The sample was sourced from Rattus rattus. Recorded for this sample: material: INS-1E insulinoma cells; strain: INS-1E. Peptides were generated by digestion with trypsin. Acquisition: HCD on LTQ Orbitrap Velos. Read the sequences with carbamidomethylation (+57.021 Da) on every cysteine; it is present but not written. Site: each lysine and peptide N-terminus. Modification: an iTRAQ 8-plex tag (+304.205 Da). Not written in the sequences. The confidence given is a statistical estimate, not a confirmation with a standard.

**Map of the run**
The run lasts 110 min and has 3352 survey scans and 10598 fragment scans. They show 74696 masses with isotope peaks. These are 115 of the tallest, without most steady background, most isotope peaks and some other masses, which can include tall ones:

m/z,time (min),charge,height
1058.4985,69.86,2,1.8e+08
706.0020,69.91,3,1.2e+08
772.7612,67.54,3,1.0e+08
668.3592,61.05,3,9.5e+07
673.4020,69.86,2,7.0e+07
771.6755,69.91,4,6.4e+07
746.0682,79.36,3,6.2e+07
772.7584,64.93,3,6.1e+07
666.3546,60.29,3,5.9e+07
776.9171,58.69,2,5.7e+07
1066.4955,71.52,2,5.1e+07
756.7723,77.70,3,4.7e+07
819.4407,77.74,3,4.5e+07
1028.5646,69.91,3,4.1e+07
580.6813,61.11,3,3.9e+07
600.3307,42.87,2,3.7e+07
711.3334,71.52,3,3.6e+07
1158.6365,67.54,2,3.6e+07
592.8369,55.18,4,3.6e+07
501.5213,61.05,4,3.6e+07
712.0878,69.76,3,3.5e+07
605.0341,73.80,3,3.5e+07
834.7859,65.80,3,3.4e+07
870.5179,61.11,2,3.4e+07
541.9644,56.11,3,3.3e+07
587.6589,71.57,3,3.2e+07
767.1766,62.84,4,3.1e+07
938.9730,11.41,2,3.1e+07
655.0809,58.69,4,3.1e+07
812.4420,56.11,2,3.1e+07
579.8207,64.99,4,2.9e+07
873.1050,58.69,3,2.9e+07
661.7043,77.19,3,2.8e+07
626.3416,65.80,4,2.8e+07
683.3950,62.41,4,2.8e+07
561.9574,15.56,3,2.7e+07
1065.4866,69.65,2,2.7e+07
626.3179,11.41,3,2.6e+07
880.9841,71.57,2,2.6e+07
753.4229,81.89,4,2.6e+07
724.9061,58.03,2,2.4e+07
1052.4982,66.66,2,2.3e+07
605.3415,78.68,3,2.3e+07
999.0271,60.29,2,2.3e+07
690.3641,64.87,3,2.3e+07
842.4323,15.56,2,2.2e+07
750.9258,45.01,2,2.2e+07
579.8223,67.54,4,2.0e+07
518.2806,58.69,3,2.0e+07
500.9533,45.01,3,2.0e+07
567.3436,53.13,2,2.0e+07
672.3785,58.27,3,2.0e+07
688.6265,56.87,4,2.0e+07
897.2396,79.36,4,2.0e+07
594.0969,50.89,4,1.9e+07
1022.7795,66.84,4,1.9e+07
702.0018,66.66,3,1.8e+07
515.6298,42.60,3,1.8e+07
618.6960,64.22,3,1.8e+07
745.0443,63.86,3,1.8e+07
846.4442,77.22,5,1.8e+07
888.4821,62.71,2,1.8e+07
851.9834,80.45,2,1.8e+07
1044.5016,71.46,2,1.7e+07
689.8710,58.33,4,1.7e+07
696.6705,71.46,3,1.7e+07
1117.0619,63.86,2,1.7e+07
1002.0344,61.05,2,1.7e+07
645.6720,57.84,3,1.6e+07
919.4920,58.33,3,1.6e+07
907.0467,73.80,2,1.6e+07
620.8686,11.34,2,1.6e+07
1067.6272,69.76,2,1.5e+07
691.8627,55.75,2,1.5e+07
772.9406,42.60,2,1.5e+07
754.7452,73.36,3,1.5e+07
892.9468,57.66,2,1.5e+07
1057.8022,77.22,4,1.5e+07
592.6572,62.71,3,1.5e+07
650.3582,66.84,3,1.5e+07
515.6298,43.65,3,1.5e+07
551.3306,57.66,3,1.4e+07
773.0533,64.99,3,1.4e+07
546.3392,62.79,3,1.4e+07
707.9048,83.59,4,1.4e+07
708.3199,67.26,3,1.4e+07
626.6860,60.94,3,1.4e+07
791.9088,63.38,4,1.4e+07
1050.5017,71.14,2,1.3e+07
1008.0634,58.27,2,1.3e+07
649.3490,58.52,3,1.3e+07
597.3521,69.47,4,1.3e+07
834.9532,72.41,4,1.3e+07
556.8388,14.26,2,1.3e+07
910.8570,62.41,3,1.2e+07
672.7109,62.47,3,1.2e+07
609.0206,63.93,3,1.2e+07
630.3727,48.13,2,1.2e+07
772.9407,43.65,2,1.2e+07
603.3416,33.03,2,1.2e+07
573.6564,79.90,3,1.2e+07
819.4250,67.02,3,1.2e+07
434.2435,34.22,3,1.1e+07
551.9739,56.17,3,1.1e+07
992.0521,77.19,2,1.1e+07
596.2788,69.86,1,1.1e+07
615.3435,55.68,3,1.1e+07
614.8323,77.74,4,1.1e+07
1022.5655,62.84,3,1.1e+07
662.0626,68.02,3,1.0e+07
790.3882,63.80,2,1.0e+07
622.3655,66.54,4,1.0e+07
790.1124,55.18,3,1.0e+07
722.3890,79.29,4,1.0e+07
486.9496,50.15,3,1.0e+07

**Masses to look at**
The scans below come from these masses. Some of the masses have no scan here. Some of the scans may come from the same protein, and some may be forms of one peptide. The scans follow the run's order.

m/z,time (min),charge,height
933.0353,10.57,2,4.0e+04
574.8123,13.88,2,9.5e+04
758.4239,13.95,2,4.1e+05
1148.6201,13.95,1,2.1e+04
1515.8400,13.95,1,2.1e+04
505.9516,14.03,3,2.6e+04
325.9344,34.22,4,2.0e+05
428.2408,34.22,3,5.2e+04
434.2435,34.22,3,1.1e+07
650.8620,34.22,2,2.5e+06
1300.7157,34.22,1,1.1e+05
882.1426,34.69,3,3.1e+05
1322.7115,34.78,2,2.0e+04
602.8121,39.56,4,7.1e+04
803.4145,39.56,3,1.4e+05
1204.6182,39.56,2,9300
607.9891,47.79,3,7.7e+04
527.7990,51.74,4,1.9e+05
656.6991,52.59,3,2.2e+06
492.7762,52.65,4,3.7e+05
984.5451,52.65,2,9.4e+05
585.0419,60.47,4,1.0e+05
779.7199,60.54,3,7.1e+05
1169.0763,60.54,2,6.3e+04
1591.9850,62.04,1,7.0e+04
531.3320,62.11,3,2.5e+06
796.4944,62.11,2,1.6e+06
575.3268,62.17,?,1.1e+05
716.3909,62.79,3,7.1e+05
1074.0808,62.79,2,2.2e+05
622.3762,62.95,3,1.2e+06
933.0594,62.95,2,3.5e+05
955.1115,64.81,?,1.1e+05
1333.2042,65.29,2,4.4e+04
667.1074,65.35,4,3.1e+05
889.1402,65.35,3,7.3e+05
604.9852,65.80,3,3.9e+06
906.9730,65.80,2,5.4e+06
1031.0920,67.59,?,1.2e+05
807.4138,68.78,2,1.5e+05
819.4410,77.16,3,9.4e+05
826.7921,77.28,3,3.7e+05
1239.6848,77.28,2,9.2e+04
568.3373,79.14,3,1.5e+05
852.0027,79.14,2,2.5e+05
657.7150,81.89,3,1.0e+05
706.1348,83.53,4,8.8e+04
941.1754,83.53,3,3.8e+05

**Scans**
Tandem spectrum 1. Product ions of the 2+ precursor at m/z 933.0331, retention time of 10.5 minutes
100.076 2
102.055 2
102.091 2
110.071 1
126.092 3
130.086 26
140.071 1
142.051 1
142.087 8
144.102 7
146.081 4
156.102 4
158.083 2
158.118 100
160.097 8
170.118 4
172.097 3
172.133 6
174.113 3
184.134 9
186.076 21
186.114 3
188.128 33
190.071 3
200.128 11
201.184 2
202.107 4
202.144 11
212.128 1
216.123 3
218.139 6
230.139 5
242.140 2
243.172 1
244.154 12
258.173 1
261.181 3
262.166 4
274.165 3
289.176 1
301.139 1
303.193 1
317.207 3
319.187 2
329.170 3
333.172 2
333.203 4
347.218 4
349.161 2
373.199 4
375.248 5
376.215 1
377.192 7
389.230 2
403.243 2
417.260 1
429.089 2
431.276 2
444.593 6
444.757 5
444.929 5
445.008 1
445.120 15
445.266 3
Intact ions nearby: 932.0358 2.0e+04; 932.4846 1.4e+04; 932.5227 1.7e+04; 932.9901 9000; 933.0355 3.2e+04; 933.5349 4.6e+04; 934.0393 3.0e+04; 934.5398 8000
Assignment: no confident match

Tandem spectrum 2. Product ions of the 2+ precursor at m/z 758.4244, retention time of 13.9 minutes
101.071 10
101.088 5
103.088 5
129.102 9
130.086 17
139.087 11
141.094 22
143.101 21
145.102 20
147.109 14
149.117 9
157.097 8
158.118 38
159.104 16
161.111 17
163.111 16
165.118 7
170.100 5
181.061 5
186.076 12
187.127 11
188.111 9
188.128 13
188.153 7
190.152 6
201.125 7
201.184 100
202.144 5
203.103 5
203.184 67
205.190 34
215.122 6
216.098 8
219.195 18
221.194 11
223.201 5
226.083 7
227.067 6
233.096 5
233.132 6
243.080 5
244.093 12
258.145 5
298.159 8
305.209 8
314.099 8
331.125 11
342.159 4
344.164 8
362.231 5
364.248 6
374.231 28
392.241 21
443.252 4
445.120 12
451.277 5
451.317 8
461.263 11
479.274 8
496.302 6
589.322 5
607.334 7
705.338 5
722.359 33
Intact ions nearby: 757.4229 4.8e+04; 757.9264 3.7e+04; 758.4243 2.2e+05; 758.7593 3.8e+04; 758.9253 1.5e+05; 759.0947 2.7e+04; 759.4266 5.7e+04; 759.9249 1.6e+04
Assignment: SSQDITEK (confidence 90%)
Fragment ions: y1 at 451.317; b1 at 392.241; b2 at 479.274; b3 at 607.334; b4 at 722.359; b2-H2O at 461.263; b3-H2O at 589.322; b4-NH3 at 705.338; a1 at 364.248; a2 at 451.277; imm. Q at 101.071; whole tag at 305.209

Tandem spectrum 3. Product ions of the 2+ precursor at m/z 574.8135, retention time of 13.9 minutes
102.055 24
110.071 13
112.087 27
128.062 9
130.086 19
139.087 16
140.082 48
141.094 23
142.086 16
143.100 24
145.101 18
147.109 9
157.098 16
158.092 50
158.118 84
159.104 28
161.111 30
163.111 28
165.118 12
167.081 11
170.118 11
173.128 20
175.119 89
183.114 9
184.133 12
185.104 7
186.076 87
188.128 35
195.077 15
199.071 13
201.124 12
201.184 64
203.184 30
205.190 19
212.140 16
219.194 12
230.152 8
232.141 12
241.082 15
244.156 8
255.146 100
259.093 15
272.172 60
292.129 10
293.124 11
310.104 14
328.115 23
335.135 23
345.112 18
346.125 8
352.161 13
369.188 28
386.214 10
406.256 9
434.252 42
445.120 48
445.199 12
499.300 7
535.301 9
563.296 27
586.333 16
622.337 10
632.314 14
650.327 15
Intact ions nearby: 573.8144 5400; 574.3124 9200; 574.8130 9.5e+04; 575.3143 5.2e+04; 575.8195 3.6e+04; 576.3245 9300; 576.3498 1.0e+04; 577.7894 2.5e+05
Assignment: EESLNPR (confidence 99%)
Fragment ions: y1 at 175.119; y2 at 272.172; y3 at 386.214; y4 at 499.300; y5 at 586.333; b1 at 434.252; b2 at 563.296; b3 at 650.327; y1-NH3 at 158.092; y2-NH3 at 255.146; y3-NH3 at 369.188; b3-H2O at 632.314; a1 at 406.256; a2 at 535.301; a3 at 622.337; imm. E at 102.055; imm. R-NH3 at 112.087

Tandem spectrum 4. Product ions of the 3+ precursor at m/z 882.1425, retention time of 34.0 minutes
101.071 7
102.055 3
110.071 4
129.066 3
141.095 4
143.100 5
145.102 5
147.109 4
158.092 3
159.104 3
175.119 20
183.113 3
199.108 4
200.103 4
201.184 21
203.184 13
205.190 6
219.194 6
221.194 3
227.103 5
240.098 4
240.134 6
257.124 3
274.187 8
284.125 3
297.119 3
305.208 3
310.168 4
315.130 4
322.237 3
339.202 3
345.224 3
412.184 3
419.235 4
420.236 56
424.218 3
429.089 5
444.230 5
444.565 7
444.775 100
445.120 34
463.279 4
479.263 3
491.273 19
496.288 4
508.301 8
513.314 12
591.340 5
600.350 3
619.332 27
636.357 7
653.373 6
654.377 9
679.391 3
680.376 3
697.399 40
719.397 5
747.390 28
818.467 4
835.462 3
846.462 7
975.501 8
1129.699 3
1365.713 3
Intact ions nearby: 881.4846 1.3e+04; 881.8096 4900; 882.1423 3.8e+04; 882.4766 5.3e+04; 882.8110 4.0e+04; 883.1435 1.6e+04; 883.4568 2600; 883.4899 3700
Assignment: DAQQVEPEGQEKPSPAAVR (confidence 99%)
Fragment ions: y1 at 175.119; y2 at 274.187; y3 at 345.224; y5 at 513.314; y6 at 600.350; y7 at 697.399; y8 at 1129.699; y13++ at 835.462; b1 at 420.236; b2 at 491.273; b3 at 619.332; b4 at 747.390; b5 at 846.462; b6 at 975.501; y1-NH3 at 158.092; y5-NH3 at 496.288; y7-H2O at 679.391; y7-NH3 at 680.376; a2 at 463.279; a3 at 591.340; a4 at 719.397; a5 at 818.467; internal EP-CO at 199.108; internal AQ at 200.103; internal EP at 227.103; internal PAA at 240.134; internal QQ at 257.124; internal PEG at 284.125; internal EGQ-H2O at 297.119; internal EGQ at 315.130; internal PAAV at 339.202; internal PEGQ at 412.184; internal PSPAA at 424.218; imm. Q at 101.071; imm. E at 102.055; whole tag at 305.208

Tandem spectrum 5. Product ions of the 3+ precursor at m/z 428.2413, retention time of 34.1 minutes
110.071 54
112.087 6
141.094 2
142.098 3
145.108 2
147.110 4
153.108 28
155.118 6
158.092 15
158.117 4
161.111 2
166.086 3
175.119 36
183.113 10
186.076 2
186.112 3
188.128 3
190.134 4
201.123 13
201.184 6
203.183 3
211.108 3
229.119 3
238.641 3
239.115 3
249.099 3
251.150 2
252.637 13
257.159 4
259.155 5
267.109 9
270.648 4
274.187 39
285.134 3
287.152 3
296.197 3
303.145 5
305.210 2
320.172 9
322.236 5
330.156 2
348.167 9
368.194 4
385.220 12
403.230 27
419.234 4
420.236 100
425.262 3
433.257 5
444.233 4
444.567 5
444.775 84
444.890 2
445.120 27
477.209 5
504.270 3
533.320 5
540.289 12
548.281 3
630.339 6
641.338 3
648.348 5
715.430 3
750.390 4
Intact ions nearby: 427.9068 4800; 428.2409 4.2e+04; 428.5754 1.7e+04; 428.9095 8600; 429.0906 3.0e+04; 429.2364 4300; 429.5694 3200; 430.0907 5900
Assignment: DID[Dehydrated]IHEVR (confidence 85%) / anything else (confidence 15%)
Fragment ions: y1 at 175.119; y2 at 274.187; y3 at 403.230; y4 at 540.289; y4++ at 270.648; y6 at 750.390; b1 at 420.236; b2 at 533.320; b3 at 630.339; y1-NH3 at 158.092; y2-NH3 at 257.159; y3-H2O at 385.220; internal ID[Dehydrated]-CO at 183.113; internal EV-CO at 201.123; internal ID[Dehydrated] at 211.108; internal EV at 229.119; internal HE-CO at 239.115; internal HE-H2O at 249.099; internal IH at 251.150; internal HE at 267.109; internal D[Dehydrated]IH at 348.167; internal D[Dehydrated]IHE at 477.209; imm. H at 110.071; imm. R-NH3 at 112.087; whole tag at 305.210

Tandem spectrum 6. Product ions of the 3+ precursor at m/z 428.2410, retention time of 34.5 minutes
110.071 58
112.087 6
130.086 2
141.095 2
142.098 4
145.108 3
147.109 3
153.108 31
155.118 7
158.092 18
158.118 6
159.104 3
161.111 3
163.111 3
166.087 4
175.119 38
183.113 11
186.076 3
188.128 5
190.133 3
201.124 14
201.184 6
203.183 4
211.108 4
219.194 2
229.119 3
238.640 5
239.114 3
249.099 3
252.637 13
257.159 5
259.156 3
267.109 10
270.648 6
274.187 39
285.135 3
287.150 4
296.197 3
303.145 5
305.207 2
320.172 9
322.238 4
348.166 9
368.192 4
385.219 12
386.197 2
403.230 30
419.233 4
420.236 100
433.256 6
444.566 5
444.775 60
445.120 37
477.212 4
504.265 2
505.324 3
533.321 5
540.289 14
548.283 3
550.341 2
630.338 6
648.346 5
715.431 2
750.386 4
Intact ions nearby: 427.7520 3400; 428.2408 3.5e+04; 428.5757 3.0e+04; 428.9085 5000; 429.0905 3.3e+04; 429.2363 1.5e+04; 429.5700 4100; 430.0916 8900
Same precursor as scan 5 and at about the same time. The peaks in common include that scan's b2, b3, y1, y2, y3, y4, y4++ and y6.
Assignment: DID[Dehydrated]IHEVR (confidence 85%) / anything else (confidence 15%)
Fragment ions: y1 at 175.119; y2 at 274.187; y3 at 403.230; y4 at 540.289; y4++ at 270.648; y6 at 750.386; b1 at 420.236; b2 at 533.321; b3 at 630.338; y1-NH3 at 158.092; y2-NH3 at 257.159; y3-H2O at 385.219; a2 at 505.324; internal ID[Dehydrated]-CO at 183.113; internal EV-CO at 201.124; internal ID[Dehydrated] at 211.108; internal EV at 229.119; internal HE-CO at 239.114; internal HE-H2O at 249.099; internal HE at 267.109; internal D[Dehydrated]IH at 348.166; internal D[Dehydrated]IHE at 477.212; imm. H at 110.071; imm. R-NH3 at 112.087; whole tag at 305.207

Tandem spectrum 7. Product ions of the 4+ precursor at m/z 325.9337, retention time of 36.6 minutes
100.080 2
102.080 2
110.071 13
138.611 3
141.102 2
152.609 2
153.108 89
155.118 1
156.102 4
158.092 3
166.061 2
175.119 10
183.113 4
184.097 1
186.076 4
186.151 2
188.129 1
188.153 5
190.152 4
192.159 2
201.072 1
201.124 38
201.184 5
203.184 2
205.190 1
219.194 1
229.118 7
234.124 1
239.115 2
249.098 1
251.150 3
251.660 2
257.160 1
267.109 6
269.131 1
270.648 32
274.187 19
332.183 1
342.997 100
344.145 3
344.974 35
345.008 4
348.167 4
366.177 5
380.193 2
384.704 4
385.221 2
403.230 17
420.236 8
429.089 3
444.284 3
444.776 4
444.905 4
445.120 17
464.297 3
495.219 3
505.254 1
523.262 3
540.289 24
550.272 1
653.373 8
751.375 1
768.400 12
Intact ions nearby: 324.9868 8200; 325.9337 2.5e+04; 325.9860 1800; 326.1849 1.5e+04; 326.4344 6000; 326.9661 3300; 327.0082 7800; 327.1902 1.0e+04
Relative to scan 5, this peptide measures about 18.00 Da heavier. The peaks in common include scan 5's b1, y1, y2, y3, y4 and y4++. Shifted by that mass: scan 5's y6 to 768.400.
Assignment: DIDIHEVR (confidence 99%)
Fragment ions: y1 at 175.119; y2 at 274.187; y3 at 403.230; y4 at 540.289; y4++ at 270.648; y5 at 653.373; y6 at 768.400; y6++ at 384.704; b1 at 420.236; y1-NH3 at 158.092; y2-NH3 at 257.160; y3-H2O at 385.221; y4-NH3 at 523.262; y6-NH3 at 751.375; internal DIH at 366.177; internal IHE at 380.193; internal DIHE at 495.219; imm. H at 110.071

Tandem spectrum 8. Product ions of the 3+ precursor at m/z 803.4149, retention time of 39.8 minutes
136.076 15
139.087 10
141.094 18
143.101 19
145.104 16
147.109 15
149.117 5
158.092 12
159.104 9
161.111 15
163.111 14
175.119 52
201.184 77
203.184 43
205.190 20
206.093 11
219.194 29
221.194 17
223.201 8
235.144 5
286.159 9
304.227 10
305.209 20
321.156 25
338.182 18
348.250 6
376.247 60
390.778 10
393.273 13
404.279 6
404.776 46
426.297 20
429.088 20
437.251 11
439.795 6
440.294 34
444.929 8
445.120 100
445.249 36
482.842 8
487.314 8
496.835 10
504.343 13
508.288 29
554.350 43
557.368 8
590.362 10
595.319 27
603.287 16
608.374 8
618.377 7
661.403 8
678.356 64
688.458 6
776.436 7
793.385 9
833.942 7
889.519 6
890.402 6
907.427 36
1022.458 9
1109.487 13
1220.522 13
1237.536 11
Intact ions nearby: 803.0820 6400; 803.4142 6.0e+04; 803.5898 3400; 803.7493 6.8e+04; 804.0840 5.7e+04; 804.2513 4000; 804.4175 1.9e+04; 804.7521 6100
Assignment: AKALDQSDNDM[Oxidation]SAVYR (confidence 99%)
Fragment ions: y1 at 175.119; y2 at 338.182; y3 at 437.251; y4 at 508.288; y5 at 595.319; b1 at 376.247; b2++ at 404.776; b3++ at 440.294; b4++ at 496.835; b5++ at 554.350; b6++ at 618.377; b9++ at 776.436; b10++ at 833.942; y1-NH3 at 158.092; y2-NH3 at 321.156; y6-CH4SO at 678.356; y7-CH4SO at 793.385; y8-CH4SO at 907.427; y9-CH4SO at 1022.458; y10-CH4SO at 1109.487; y11-CH4SO at 1237.536; a1 at 348.250; imm. Y at 136.076; whole tag at 305.209

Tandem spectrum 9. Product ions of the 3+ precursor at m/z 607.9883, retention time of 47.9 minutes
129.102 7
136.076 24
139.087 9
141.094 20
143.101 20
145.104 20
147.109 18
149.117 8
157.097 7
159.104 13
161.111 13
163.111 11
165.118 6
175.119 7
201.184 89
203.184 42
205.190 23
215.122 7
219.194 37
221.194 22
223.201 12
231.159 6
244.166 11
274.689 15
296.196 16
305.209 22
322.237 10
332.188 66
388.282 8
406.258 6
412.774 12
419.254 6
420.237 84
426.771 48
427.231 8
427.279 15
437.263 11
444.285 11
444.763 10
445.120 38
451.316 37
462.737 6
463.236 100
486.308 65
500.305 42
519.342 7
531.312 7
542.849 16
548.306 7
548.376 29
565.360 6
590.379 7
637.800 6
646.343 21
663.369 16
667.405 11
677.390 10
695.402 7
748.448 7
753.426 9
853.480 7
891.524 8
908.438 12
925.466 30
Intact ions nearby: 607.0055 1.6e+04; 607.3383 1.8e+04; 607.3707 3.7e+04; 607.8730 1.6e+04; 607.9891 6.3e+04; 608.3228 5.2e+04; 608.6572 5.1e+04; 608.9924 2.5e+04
Assignment: RSDFDFSDPK (confidence 95%)
Fragment ions: y1 at 451.316; y2 at 548.376; y2++ at 274.689; b1++ at 231.159; b3 at 663.369; b3++ at 332.188; b5 at 925.466; b5++ at 463.236; b8++ at 637.800; b2-NH3 at 531.312; b3-NH3 at 646.343; b5-NH3 at 908.438; whole tag at 305.209

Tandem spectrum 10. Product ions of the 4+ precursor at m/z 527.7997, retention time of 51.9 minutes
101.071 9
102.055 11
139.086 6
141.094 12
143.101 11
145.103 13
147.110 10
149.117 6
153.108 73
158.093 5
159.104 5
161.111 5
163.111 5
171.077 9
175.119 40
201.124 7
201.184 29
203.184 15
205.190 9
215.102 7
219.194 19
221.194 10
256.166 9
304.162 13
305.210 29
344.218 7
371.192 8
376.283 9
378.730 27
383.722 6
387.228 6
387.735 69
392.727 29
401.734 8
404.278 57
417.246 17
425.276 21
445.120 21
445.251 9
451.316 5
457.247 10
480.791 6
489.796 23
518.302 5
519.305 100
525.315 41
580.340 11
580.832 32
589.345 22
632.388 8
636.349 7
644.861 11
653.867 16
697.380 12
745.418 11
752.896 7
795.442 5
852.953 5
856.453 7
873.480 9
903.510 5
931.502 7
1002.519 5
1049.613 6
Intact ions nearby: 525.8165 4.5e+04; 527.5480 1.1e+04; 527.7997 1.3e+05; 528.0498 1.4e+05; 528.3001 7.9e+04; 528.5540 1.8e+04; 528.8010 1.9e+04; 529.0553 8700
Assignment: VDLT[Dehydrated]SEQAEKLER (confidence 75%) / VDLTS[Dehydrated]EQAEKLER (confidence 10%)
Fragment ions for the leading candidate: y1 at 175.119; y2 at 304.162; y3 at 417.246; y4++ at 425.276; y5++ at 489.796; y6 at 1049.613; y6++ at 525.315; y7++ at 589.345; y8++ at 653.867; y9++ at 697.380; y11++ at 795.442; y12++ at 852.953; b1 at 404.278; b2 at 519.305; b3 at 632.388; b6 at 931.502; y1-NH3 at 158.093; y5-H2O++ at 480.791; y7-H2O++ at 580.340; y7-NH3++ at 580.832; y8-H2O++ at 644.861; a1 at 376.283; a6 at 903.510; internal T[Dehydrated]S at 171.077; imm. Q at 101.071; imm. E at 102.055; whole tag at 305.210

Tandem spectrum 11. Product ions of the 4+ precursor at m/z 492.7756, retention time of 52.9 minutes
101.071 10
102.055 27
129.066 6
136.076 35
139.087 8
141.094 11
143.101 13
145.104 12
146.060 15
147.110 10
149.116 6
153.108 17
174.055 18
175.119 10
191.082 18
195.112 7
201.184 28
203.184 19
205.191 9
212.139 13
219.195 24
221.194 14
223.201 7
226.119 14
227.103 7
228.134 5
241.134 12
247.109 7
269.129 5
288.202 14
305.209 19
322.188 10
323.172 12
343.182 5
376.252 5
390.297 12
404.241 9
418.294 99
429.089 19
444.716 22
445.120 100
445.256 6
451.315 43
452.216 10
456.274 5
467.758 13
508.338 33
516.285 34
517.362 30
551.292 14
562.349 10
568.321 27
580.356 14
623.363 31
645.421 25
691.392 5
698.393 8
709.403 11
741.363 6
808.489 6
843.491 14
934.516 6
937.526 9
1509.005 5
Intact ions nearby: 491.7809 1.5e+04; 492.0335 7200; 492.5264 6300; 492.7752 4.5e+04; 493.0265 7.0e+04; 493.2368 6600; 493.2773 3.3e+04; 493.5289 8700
Assignment: LVQYEPPQEEK (confidence 99%)
Fragment ions: y1 at 451.315; y2 at 580.356; y3 at 709.403; y5 at 934.516; y5++ at 467.758; y6++ at 516.285; b1 at 418.294; b2 at 517.362; b3 at 645.421; b4 at 808.489; b5 at 937.526; y2-H2O at 562.349; y3-H2O at 691.392; a1 at 390.297; internal PPQ at 323.172; internal EPPQ at 452.216; imm. Q at 101.071; imm. E at 102.055; imm. Y at 136.076; whole tag at 305.209

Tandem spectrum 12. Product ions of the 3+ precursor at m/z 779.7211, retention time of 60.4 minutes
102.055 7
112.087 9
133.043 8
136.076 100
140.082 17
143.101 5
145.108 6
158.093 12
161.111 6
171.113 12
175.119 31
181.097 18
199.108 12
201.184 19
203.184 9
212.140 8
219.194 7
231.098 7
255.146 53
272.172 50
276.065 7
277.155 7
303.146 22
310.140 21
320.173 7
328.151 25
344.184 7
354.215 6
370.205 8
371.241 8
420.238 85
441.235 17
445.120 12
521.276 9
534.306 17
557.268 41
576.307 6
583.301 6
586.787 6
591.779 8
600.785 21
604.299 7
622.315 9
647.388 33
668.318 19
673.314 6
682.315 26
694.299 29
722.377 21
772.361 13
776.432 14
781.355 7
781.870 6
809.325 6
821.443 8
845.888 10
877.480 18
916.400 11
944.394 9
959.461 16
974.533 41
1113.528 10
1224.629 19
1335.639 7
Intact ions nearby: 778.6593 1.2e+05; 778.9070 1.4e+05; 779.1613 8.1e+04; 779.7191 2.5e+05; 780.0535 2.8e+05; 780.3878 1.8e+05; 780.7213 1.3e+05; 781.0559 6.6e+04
Assignment: DYRVCDSYPTELYVPR (confidence 99%)
Fragment ions: y1 at 175.119; y2 at 272.172; y3 at 371.241; y4 at 534.306; y5 at 647.388; y6 at 776.432; y7 at 877.480; y8 at 974.533; y10 at 1224.629; y15++ at 959.461; b1 at 420.238; b2 at 583.301; b3++ at 370.205; b6 at 1113.528; b6++ at 557.268; b7++ at 600.785; b8++ at 682.315; b11++ at 845.888; y1-NH3 at 158.093; y2-NH3 at 255.146; y3-NH3 at 354.215; y10-NH3++ at 604.299; b3-NH3 at 722.377; b4-NH3 at 821.443; b7-H2O++ at 591.779; b8-H2O++ at 673.314; b10-H2O++ at 772.361; internal PT-CO at 171.113; internal PT-H2O at 181.097; internal PT at 199.108; internal TE at 231.098; internal CD at 276.065; internal LY at 277.155; internal PTE-H2O at 310.140; internal YR at 320.173; internal PTE at 328.151; internal TEL at 344.184; internal PTEL at 441.235; imm. E at 102.055; imm. R-NH3 at 112.087; imm. C(cam) at 133.043; imm. Y at 136.076

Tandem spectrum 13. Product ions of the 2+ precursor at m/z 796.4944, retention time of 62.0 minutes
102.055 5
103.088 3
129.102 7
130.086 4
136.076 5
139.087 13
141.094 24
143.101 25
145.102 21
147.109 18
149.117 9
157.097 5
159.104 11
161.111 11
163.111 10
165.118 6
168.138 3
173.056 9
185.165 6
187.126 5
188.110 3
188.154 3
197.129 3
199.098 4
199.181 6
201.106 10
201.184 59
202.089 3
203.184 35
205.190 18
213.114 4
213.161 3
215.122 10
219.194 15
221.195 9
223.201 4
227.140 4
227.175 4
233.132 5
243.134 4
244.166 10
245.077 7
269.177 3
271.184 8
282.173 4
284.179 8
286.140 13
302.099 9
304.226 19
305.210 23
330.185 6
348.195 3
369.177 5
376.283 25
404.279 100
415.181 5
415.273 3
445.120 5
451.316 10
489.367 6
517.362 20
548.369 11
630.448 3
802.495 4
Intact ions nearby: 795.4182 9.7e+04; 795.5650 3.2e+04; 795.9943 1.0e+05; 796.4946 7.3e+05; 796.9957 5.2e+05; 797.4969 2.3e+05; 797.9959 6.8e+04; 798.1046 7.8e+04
Assignment: VILGDELPK (confidence 99%)
Fragment ions: y1 at 451.316; y2 at 548.369; b1 at 404.279; b2 at 517.362; b3 at 630.448; b5 at 802.495; a1 at 376.283; a2 at 489.367; internal LGD at 286.140; internal GDE at 302.099; internal LGDE at 415.181; imm. E at 102.055; whole tag at 305.210

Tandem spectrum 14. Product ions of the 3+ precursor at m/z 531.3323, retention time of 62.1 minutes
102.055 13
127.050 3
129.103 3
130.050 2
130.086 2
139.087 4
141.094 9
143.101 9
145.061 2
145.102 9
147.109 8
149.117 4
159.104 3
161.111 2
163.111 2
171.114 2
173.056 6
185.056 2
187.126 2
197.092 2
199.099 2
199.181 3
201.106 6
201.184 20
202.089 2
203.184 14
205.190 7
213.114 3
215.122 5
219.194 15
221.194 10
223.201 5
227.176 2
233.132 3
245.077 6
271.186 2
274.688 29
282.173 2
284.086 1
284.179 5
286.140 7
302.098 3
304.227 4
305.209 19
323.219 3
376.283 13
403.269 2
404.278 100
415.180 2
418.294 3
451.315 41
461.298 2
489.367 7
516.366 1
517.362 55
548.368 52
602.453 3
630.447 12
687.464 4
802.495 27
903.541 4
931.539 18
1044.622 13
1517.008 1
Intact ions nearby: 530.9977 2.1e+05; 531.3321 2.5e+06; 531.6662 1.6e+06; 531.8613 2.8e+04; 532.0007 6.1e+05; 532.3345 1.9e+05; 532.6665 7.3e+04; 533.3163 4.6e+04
The same neutral mass as scan 13, in a different charge state and at about the same time. Shared peaks include that scan's b1, b2, b3, b5, y1 and y2.
Assignment: VILGDELPK (confidence 99%)
Fragment ions: y1 at 451.315; y2 at 548.368; y2++ at 274.688; b1 at 404.278; b2 at 517.362; b3 at 630.447; b4 at 687.464; b5 at 802.495; b6 at 931.539; b7 at 1044.622; a1 at 376.283; a2 at 489.367; a3 at 602.453; a6 at 903.541; internal GD-CO at 145.061; internal LG at 171.114; internal GD at 173.056; internal IL-CO at 199.181; internal IL at 227.176; internal DE at 245.077; internal GDE-H2O at 284.086; internal LGD at 286.140; internal GDE at 302.098; internal LGDE at 415.180; imm. E at 102.055; whole tag at 305.209

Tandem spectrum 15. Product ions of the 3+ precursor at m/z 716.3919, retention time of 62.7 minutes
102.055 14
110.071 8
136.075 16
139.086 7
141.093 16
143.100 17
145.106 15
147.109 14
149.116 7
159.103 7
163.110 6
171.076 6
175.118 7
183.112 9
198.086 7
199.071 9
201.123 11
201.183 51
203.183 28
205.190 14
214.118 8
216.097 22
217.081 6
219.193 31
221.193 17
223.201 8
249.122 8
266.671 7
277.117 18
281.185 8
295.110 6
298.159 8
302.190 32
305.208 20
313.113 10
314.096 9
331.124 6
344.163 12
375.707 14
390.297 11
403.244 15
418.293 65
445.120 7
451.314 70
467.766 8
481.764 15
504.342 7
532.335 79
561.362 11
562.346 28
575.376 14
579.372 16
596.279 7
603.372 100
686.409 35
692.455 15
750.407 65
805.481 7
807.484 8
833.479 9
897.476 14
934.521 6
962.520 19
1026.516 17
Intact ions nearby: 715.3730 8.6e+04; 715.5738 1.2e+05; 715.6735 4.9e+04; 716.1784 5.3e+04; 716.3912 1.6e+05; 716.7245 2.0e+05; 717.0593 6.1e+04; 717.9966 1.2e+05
Assignment: LNAM[Oxidation]FEVNTDLQK (confidence 99%)
Fragment ions: y1 at 451.314; y2 at 579.372; y3 at 692.455; y4 at 807.484; b1 at 418.293; b2 at 532.335; b3 at 603.372; b4 at 750.407; b5 at 897.476; b6 at 1026.516; y2-H2O at 561.362; y2-NH3 at 562.346; b4-CH4SO at 686.409; b5-CH4SO at 833.479; b6-CH4SO at 962.520; a1 at 390.297; a2 at 504.342; a3 at 575.376; internal NT-H2O at 198.086; internal TD-H2O at 199.071; internal VN at 214.118; internal NT at 216.097; internal TD at 217.081; internal FE-CO at 249.122; internal FE at 277.117; internal M[Oxidation]F at 295.110; internal NTD-H2O at 313.113; internal NTD at 331.124; imm. E at 102.055; whole tag at 305.208

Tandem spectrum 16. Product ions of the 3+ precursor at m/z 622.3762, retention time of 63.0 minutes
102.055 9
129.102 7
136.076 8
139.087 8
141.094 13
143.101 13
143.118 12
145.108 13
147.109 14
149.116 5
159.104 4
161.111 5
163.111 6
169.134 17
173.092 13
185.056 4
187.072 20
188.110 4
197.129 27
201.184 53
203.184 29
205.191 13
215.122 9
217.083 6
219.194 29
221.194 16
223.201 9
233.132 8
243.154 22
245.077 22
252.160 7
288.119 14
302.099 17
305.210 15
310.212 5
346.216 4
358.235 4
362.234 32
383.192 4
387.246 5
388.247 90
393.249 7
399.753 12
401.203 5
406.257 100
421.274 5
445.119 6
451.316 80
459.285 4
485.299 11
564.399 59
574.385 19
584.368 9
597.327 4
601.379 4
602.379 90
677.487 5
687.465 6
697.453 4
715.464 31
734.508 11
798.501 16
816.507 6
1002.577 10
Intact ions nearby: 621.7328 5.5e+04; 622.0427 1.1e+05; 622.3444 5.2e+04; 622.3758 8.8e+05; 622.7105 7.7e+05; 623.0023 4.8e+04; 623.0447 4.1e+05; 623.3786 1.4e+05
Assignment: TPVLTADEGILK (confidence 99%)
Fragment ions: y1 at 451.316; y2 at 564.399; y3 at 677.487; y4 at 734.508; b1 at 406.257; b3 at 602.379; b4 at 715.464; b5 at 816.507; b7 at 1002.577; b2-H2O at 485.299; b3-H2O at 584.368; b4-H2O at 697.453; b5-H2O at 798.501; a3 at 574.385; a4 at 687.465; internal PV-CO at 169.134; internal TA at 173.092; internal AD at 187.072; internal PV at 197.129; internal DE-CO at 217.083; internal DE at 245.077; internal TAD at 288.119; internal DEG at 302.099; internal PVL at 310.212; internal LTAD at 401.203; internal PVLTAD at 597.327; imm. E at 102.055; whole tag at 305.210

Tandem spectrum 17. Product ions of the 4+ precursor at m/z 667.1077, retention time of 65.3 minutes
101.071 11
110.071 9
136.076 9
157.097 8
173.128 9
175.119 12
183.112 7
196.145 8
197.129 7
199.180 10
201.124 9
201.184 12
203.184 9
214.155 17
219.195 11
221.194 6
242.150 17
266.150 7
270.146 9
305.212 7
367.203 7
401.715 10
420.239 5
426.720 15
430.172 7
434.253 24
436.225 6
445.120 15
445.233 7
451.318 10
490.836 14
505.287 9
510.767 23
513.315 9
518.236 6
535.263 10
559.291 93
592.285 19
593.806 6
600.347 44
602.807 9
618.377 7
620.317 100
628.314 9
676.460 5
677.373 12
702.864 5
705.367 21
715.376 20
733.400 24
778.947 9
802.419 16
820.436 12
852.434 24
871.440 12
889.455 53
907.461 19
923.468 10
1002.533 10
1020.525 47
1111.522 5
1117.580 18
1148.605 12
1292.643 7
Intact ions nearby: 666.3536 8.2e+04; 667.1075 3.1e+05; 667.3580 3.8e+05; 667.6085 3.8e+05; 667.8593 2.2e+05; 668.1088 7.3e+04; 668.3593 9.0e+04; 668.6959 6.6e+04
Assignment: EADISSIQILSSPPAHDSPQLR (confidence 99%)
Fragment ions: y1 at 175.119; y4 at 513.315; y5 at 600.347; y6 at 715.376; y7 at 852.434; y7++ at 426.720; y8 at 923.468; y9++ at 510.767; y10 at 1117.580; y10++ at 559.291; y11++ at 602.807; y13++ at 702.864; b1 at 434.253; b2 at 505.287; b3 at 620.317; b4 at 733.400; b5 at 820.436; b6 at 907.461; b8 at 1148.605; y11-H2O++ at 593.806; b5-H2O at 802.419; b6-H2O at 889.455; b7-H2O at 1002.533; internal IS-CO at 173.128; internal IS-H2O at 183.112; internal IS at 201.124; internal IQ-CO at 214.155; internal IQ at 242.150; internal PPA at 266.150; internal PPAHD at 518.236; imm. Q at 101.071; imm. H at 110.071; whole tag at 305.212

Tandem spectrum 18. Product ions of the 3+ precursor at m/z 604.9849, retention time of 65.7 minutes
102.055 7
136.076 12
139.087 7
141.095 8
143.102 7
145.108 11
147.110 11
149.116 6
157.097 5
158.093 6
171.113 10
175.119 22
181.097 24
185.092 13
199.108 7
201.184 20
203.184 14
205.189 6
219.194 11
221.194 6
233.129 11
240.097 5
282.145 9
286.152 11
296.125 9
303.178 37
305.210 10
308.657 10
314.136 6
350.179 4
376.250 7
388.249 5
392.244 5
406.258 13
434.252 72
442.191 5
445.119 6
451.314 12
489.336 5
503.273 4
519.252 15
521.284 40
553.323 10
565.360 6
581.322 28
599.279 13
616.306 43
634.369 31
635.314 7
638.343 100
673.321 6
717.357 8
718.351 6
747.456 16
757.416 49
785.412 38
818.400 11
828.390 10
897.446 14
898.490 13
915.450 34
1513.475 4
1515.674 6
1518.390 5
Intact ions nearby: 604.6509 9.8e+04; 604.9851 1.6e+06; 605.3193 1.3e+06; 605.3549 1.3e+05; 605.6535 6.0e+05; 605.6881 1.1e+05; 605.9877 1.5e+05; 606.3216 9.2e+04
Assignment: EFGFLPTTPSEQR (confidence 99%)
Fragment ions: y1 at 175.119; y2 at 303.178; y4 at 519.252; y5 at 616.306; y5++ at 308.657; y6 at 717.357; y7 at 818.400; y8 at 915.450; b1 at 434.252; b2 at 581.322; b3 at 638.343; b4 at 785.412; b5 at 898.490; y1-NH3 at 158.093; y2-NH3 at 286.152; y5-NH3 at 599.279; y6-H2O++ at 350.179; y8-H2O at 897.446; a1 at 406.258; a2 at 553.323; a4 at 757.416; internal PS-CO at 157.097; internal PT-CO at 171.113; internal PT-H2O at 181.097; internal PS at 185.092; internal PT at 199.108; internal PSE-H2O at 296.125; internal PSE at 314.136; internal PSEQ at 442.191; imm. E at 102.055; whole tag at 305.210; y6 isotope at 718.351

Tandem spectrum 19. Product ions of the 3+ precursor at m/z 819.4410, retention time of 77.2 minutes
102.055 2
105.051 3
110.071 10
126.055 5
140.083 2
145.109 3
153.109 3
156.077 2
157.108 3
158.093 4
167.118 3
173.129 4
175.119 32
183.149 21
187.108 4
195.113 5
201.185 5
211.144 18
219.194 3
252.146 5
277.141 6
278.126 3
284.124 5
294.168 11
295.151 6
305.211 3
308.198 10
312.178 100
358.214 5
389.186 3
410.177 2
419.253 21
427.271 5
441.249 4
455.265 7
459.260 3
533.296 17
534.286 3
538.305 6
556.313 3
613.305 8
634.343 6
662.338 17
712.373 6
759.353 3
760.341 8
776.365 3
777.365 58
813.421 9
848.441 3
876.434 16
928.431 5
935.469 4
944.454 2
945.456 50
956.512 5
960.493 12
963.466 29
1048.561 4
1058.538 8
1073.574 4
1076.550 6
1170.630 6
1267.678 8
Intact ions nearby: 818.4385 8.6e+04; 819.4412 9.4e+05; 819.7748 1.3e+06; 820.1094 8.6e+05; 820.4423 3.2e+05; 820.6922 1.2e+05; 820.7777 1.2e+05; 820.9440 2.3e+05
Assignment: NNEDVSIIPPLFTVSVDHR (confidence 99%)
Fragment ions: y1 at 175.119; y2 at 312.178; y5 at 613.305; y6 at 712.373; y7 at 813.421; y8 at 960.493; y9 at 1073.574; y10 at 1170.630; y11 at 1267.678; y11++ at 634.343; b1 at 419.253; b2 at 533.296; b3 at 662.338; b4 at 777.365; b5 at 876.434; b6 at 963.466; b7 at 1076.550; y1-H2O at 157.108; y1-NH3 at 158.093; y2-H2O at 294.168; y2-NH3 at 295.151; y3-NH3 at 410.177; b4-H2O at 759.353; b4-NH3 at 760.341; b6-H2O at 945.456; b7-H2O at 1058.538; a5 at 848.441; a6 at 935.469; a7 at 1048.561; internal PP-CO at 167.118; internal IP-CO at 183.149; internal VS at 187.108; internal PP at 195.113; internal IP at 211.144; internal IPP at 308.198; internal PLF at 358.214; internal PPLF at 455.265; internal PLFT at 459.260; internal PPLFT at 556.313; imm. E at 102.055; imm. H at 110.071; whole tag at 305.211

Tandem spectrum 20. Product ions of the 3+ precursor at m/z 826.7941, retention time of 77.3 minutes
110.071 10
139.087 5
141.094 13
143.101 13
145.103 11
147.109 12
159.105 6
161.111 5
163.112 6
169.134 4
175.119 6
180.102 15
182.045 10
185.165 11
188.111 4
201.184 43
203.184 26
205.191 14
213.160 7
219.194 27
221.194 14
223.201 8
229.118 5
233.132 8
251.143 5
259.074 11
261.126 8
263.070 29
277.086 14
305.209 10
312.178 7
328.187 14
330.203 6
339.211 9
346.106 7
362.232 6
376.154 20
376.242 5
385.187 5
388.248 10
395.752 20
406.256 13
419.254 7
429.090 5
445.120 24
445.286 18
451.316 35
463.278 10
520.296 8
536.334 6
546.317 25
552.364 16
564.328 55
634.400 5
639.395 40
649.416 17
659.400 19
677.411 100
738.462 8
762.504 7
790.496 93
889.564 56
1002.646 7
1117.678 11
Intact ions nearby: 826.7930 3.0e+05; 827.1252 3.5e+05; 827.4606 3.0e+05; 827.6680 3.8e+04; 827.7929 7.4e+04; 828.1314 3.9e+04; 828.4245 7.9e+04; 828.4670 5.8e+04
Assignment: TGTIIVIDM[Oxidation]LM[Oxidation]ESVSTK (confidence 99%)
Fragment ions: y1 at 451.316; y2 at 552.364; y3 at 639.395; y4 at 738.462; b1 at 406.256; b2 at 463.278; b3 at 564.328; b4 at 677.411; b5 at 790.496; b6 at 889.564; b7 at 1002.646; b8 at 1117.678; b3-H2O at 546.317; b4-H2O at 659.400; a3 at 536.334; a4 at 649.416; a5 at 762.504; internal IV-CO at 185.165; internal IV at 213.160; internal ID at 229.118; internal M[Oxidation]L-CO at 233.132; internal M[Oxidation]E-H2O at 259.074; internal M[Oxidation]L at 261.126; internal DM[Oxidation] at 263.070; internal M[Oxidation]E at 277.086; internal VID at 328.187; internal IDM[Oxidation] at 376.154; whole tag at 305.209

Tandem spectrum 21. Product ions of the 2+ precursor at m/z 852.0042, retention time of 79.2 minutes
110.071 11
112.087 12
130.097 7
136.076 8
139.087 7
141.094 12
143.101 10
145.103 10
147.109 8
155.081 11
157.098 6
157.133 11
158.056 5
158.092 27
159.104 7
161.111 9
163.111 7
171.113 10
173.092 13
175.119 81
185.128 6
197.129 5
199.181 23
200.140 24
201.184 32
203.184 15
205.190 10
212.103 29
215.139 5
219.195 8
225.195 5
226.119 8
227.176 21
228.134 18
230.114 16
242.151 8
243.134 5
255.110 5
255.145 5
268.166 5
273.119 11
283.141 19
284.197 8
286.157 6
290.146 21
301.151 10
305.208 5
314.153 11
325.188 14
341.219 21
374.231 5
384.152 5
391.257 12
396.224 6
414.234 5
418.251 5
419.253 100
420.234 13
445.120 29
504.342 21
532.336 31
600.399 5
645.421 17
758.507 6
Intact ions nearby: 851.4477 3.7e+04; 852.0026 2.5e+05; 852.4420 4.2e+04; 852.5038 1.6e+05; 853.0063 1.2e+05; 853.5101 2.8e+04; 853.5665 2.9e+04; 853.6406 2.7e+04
Assignment: NLLLLGATAIEDR (confidence 99%)
Fragment ions: y1 at 175.119; y2 at 290.146; b1 at 419.253; b2 at 532.336; b3 at 645.421; b4 at 758.507; y1-NH3 at 158.092; y2-NH3 at 273.119; a1 at 391.257; a2 at 504.342; internal GAT-H2O at 212.103; internal GAT at 230.114; internal LGA at 242.151; internal LLG at 284.197; internal GATA at 301.151; imm. R-NH3 at 112.087; whole tag at 305.208

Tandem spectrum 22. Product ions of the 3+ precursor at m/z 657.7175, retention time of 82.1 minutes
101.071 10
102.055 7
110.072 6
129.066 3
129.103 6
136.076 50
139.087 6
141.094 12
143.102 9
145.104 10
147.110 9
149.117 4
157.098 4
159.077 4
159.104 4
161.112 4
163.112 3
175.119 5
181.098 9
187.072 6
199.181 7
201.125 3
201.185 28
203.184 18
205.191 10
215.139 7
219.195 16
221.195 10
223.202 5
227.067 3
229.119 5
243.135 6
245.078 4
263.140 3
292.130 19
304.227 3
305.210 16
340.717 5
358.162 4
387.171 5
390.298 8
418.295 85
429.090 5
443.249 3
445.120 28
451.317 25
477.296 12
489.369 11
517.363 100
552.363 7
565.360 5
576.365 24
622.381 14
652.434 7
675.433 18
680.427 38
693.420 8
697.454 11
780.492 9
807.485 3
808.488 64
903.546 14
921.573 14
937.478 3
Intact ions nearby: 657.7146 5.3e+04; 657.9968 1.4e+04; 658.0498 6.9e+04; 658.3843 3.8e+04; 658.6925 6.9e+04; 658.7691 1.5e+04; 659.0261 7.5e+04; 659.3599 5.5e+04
Assignment: LVYQIIEDAGNK (confidence 99%)
Fragment ions: y1 at 451.317; y2 at 565.360; y3 at 622.381; y4 at 693.420; y6 at 937.478; b1 at 418.295; b2 at 517.363; b3 at 680.427; b4 at 808.488; b5 at 921.573; a1 at 390.298; a2 at 489.369; a3 at 652.434; a4 at 780.492; internal AG at 129.066; internal DA-CO at 159.077; internal DA at 187.072; internal IE-CO at 215.139; internal ED-H2O at 227.067; internal IE at 243.135; internal ED at 245.078; internal VY at 263.140; internal YQ at 292.130; internal IED at 358.162; imm. Q at 101.071; imm. E at 102.055; imm. Y at 136.076; whole tag at 305.210

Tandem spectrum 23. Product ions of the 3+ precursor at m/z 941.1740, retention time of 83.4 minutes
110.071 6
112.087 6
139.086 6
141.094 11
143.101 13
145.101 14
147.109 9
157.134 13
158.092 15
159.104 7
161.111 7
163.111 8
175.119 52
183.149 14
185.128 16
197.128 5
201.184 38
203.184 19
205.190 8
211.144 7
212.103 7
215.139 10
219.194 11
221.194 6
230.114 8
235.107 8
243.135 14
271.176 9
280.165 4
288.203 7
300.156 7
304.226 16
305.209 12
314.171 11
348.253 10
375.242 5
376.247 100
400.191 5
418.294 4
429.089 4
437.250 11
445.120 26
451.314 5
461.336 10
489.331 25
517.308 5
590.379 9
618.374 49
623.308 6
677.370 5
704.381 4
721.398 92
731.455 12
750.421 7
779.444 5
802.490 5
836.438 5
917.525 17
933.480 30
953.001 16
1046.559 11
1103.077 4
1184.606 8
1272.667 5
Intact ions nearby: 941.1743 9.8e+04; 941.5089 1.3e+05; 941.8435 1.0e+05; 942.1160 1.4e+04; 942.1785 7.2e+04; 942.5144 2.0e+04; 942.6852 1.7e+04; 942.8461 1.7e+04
Assignment: ALEIADFSGNPLSRLPDGFTQLR (confidence 99%)
Fragment ions: y1 at 175.119; y2 at 288.203; y4 at 517.308; y6 at 721.398; y7 at 836.438; y8 at 933.480; y9 at 1046.559; y13++ at 750.421; y17++ at 953.001; b1 at 376.247; b2 at 489.331; b3 at 618.374; b4 at 731.455; b5 at 802.490; b6 at 917.525; y1-NH3 at 158.092; y2-NH3 at 271.176; y6-NH3 at 704.381; y11-NH3 at 1272.667; a1 at 348.253; a2 at 461.336; a3 at 590.379; internal IA-CO at 157.134; internal PL-CO at 183.149; internal IA at 185.128; internal PL at 211.144; internal NP at 212.103; internal LE-CO at 215.139; internal TQ at 230.114; internal FS at 235.107; internal LE at 243.135; internal IAD at 300.156; internal EIA at 314.171; imm. R-NH3 at 112.087; whole tag at 305.209

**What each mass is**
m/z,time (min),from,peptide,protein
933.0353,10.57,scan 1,unknown,-
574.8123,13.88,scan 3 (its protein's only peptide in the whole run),EESLNPR,Inppl1 (rests on one peptide)
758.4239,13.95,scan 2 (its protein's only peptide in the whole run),SSQDITEK,Rsf1 (rests on one peptide)
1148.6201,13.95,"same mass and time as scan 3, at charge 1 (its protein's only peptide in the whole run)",EESLNPR,Inppl1 (rests on one peptide)
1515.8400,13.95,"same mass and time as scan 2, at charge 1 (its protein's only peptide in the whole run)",SSQDITEK,Rsf1 (rests on one peptide)
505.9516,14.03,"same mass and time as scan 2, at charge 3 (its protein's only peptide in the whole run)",SSQDITEK,Rsf1 (rests on one peptide)
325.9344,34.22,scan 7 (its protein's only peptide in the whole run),DIDIHEVR,Hnrnpu (rests on one peptide)
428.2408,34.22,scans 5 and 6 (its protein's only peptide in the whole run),DID[Dehydrated]IHEVR,Hnrnpu (rests on one peptide)
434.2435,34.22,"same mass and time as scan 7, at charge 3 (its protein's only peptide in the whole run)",DIDIHEVR,Hnrnpu (rests on one peptide)
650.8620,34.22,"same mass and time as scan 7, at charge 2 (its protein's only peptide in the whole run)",DIDIHEVR,Hnrnpu (rests on one peptide)
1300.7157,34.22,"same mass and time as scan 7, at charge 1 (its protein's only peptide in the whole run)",DIDIHEVR,Hnrnpu (rests on one peptide)
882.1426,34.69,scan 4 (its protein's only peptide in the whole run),DAQQVEPEGQEKPSPAAVR,Prrc2c (rests on one peptide)
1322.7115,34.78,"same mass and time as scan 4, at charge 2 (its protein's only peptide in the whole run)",DAQQVEPEGQEKPSPAAVR,Prrc2c (rests on one peptide)
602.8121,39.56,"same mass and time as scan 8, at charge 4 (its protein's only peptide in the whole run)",AKALDQSDNDM[Oxidation]SAVYR,Glyr1 (rests on one peptide)
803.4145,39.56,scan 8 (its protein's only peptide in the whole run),AKALDQSDNDM[Oxidation]SAVYR,Glyr1 (rests on one peptide)
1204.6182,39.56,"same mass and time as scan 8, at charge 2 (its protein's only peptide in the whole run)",AKALDQSDNDM[Oxidation]SAVYR,Glyr1 (rests on one peptide)
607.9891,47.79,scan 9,RSDFDFSDPK,Vps13a
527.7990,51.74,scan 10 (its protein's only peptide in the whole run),VDLT[Dehydrated]SEQAEKLER (site uncertain),Fam98b (rests on one peptide)
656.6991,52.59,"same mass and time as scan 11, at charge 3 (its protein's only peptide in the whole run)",LVQYEPPQEEK,Mycbp (rests on one peptide)
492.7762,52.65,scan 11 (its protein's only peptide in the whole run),LVQYEPPQEEK,Mycbp (rests on one peptide)
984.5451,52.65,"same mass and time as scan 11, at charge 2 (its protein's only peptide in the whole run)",LVQYEPPQEEK,Mycbp (rests on one peptide)
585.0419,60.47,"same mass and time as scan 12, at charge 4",DYRVCDSYPTELYVPR,Mtmr7
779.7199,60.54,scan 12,DYRVCDSYPTELYVPR,Mtmr7
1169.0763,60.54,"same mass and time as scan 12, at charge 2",DYRVCDSYPTELYVPR,Mtmr7
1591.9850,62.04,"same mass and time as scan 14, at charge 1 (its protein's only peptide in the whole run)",VILGDELPK,Psmb9 (rests on one peptide)
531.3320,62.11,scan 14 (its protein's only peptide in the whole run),VILGDELPK,Psmb9 (rests on one peptide)
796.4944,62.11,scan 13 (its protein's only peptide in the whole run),VILGDELPK,Psmb9 (rests on one peptide)
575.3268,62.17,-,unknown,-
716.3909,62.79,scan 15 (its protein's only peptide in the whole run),LNAM[Oxidation]FEVNTDLQK,Tmem131 (rests on one peptide)
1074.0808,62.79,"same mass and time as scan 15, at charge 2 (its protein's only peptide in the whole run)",LNAM[Oxidation]FEVNTDLQK,Tmem131 (rests on one peptide)
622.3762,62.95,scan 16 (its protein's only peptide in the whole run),TPVLTADEGILK,Tep1 (rests on one peptide)
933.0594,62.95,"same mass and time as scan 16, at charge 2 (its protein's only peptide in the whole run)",TPVLTADEGILK,Tep1 (rests on one peptide)
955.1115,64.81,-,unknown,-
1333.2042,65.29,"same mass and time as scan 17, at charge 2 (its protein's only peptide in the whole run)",EADISSIQILSSPPAHDSPQLR,Ppp6r1 (rests on one peptide)
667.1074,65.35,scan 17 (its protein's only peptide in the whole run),EADISSIQILSSPPAHDSPQLR,Ppp6r1 (rests on one peptide)
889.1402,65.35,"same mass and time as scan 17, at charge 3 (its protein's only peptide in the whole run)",EADISSIQILSSPPAHDSPQLR,Ppp6r1 (rests on one peptide)
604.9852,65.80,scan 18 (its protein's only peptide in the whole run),EFGFLPTTPSEQR,Stx7 (rests on one peptide)
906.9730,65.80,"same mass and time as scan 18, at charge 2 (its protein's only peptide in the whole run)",EFGFLPTTPSEQR,Stx7 (rests on one peptide)
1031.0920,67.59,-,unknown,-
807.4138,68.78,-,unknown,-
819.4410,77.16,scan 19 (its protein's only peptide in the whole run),NNEDVSIIPPLFTVSVDHR,Ssr4 (rests on one peptide)
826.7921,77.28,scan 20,TGTIIVIDM[Oxidation]LM[Oxidation]ESVSTK,Ptpn6
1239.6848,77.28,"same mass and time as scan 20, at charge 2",TGTIIVIDM[Oxidation]LM[Oxidation]ESVSTK,Ptpn6
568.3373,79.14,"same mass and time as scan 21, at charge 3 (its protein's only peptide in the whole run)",NLLLLGATAIEDR,Atp8a2 (rests on one peptide)
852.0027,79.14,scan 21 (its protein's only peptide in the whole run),NLLLLGATAIEDR,Atp8a2 (rests on one peptide)
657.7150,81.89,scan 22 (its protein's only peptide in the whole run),LVYQIIEDAGNK,Polr3f (rests on one peptide)
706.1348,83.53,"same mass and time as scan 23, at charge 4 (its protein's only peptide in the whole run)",ALEIADFSGNPLSRLPDGFTQLR,Scrib (rests on one peptide)
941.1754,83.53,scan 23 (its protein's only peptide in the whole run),ALEIADFSGNPLSRLPDGFTQLR,Scrib (rests on one peptide)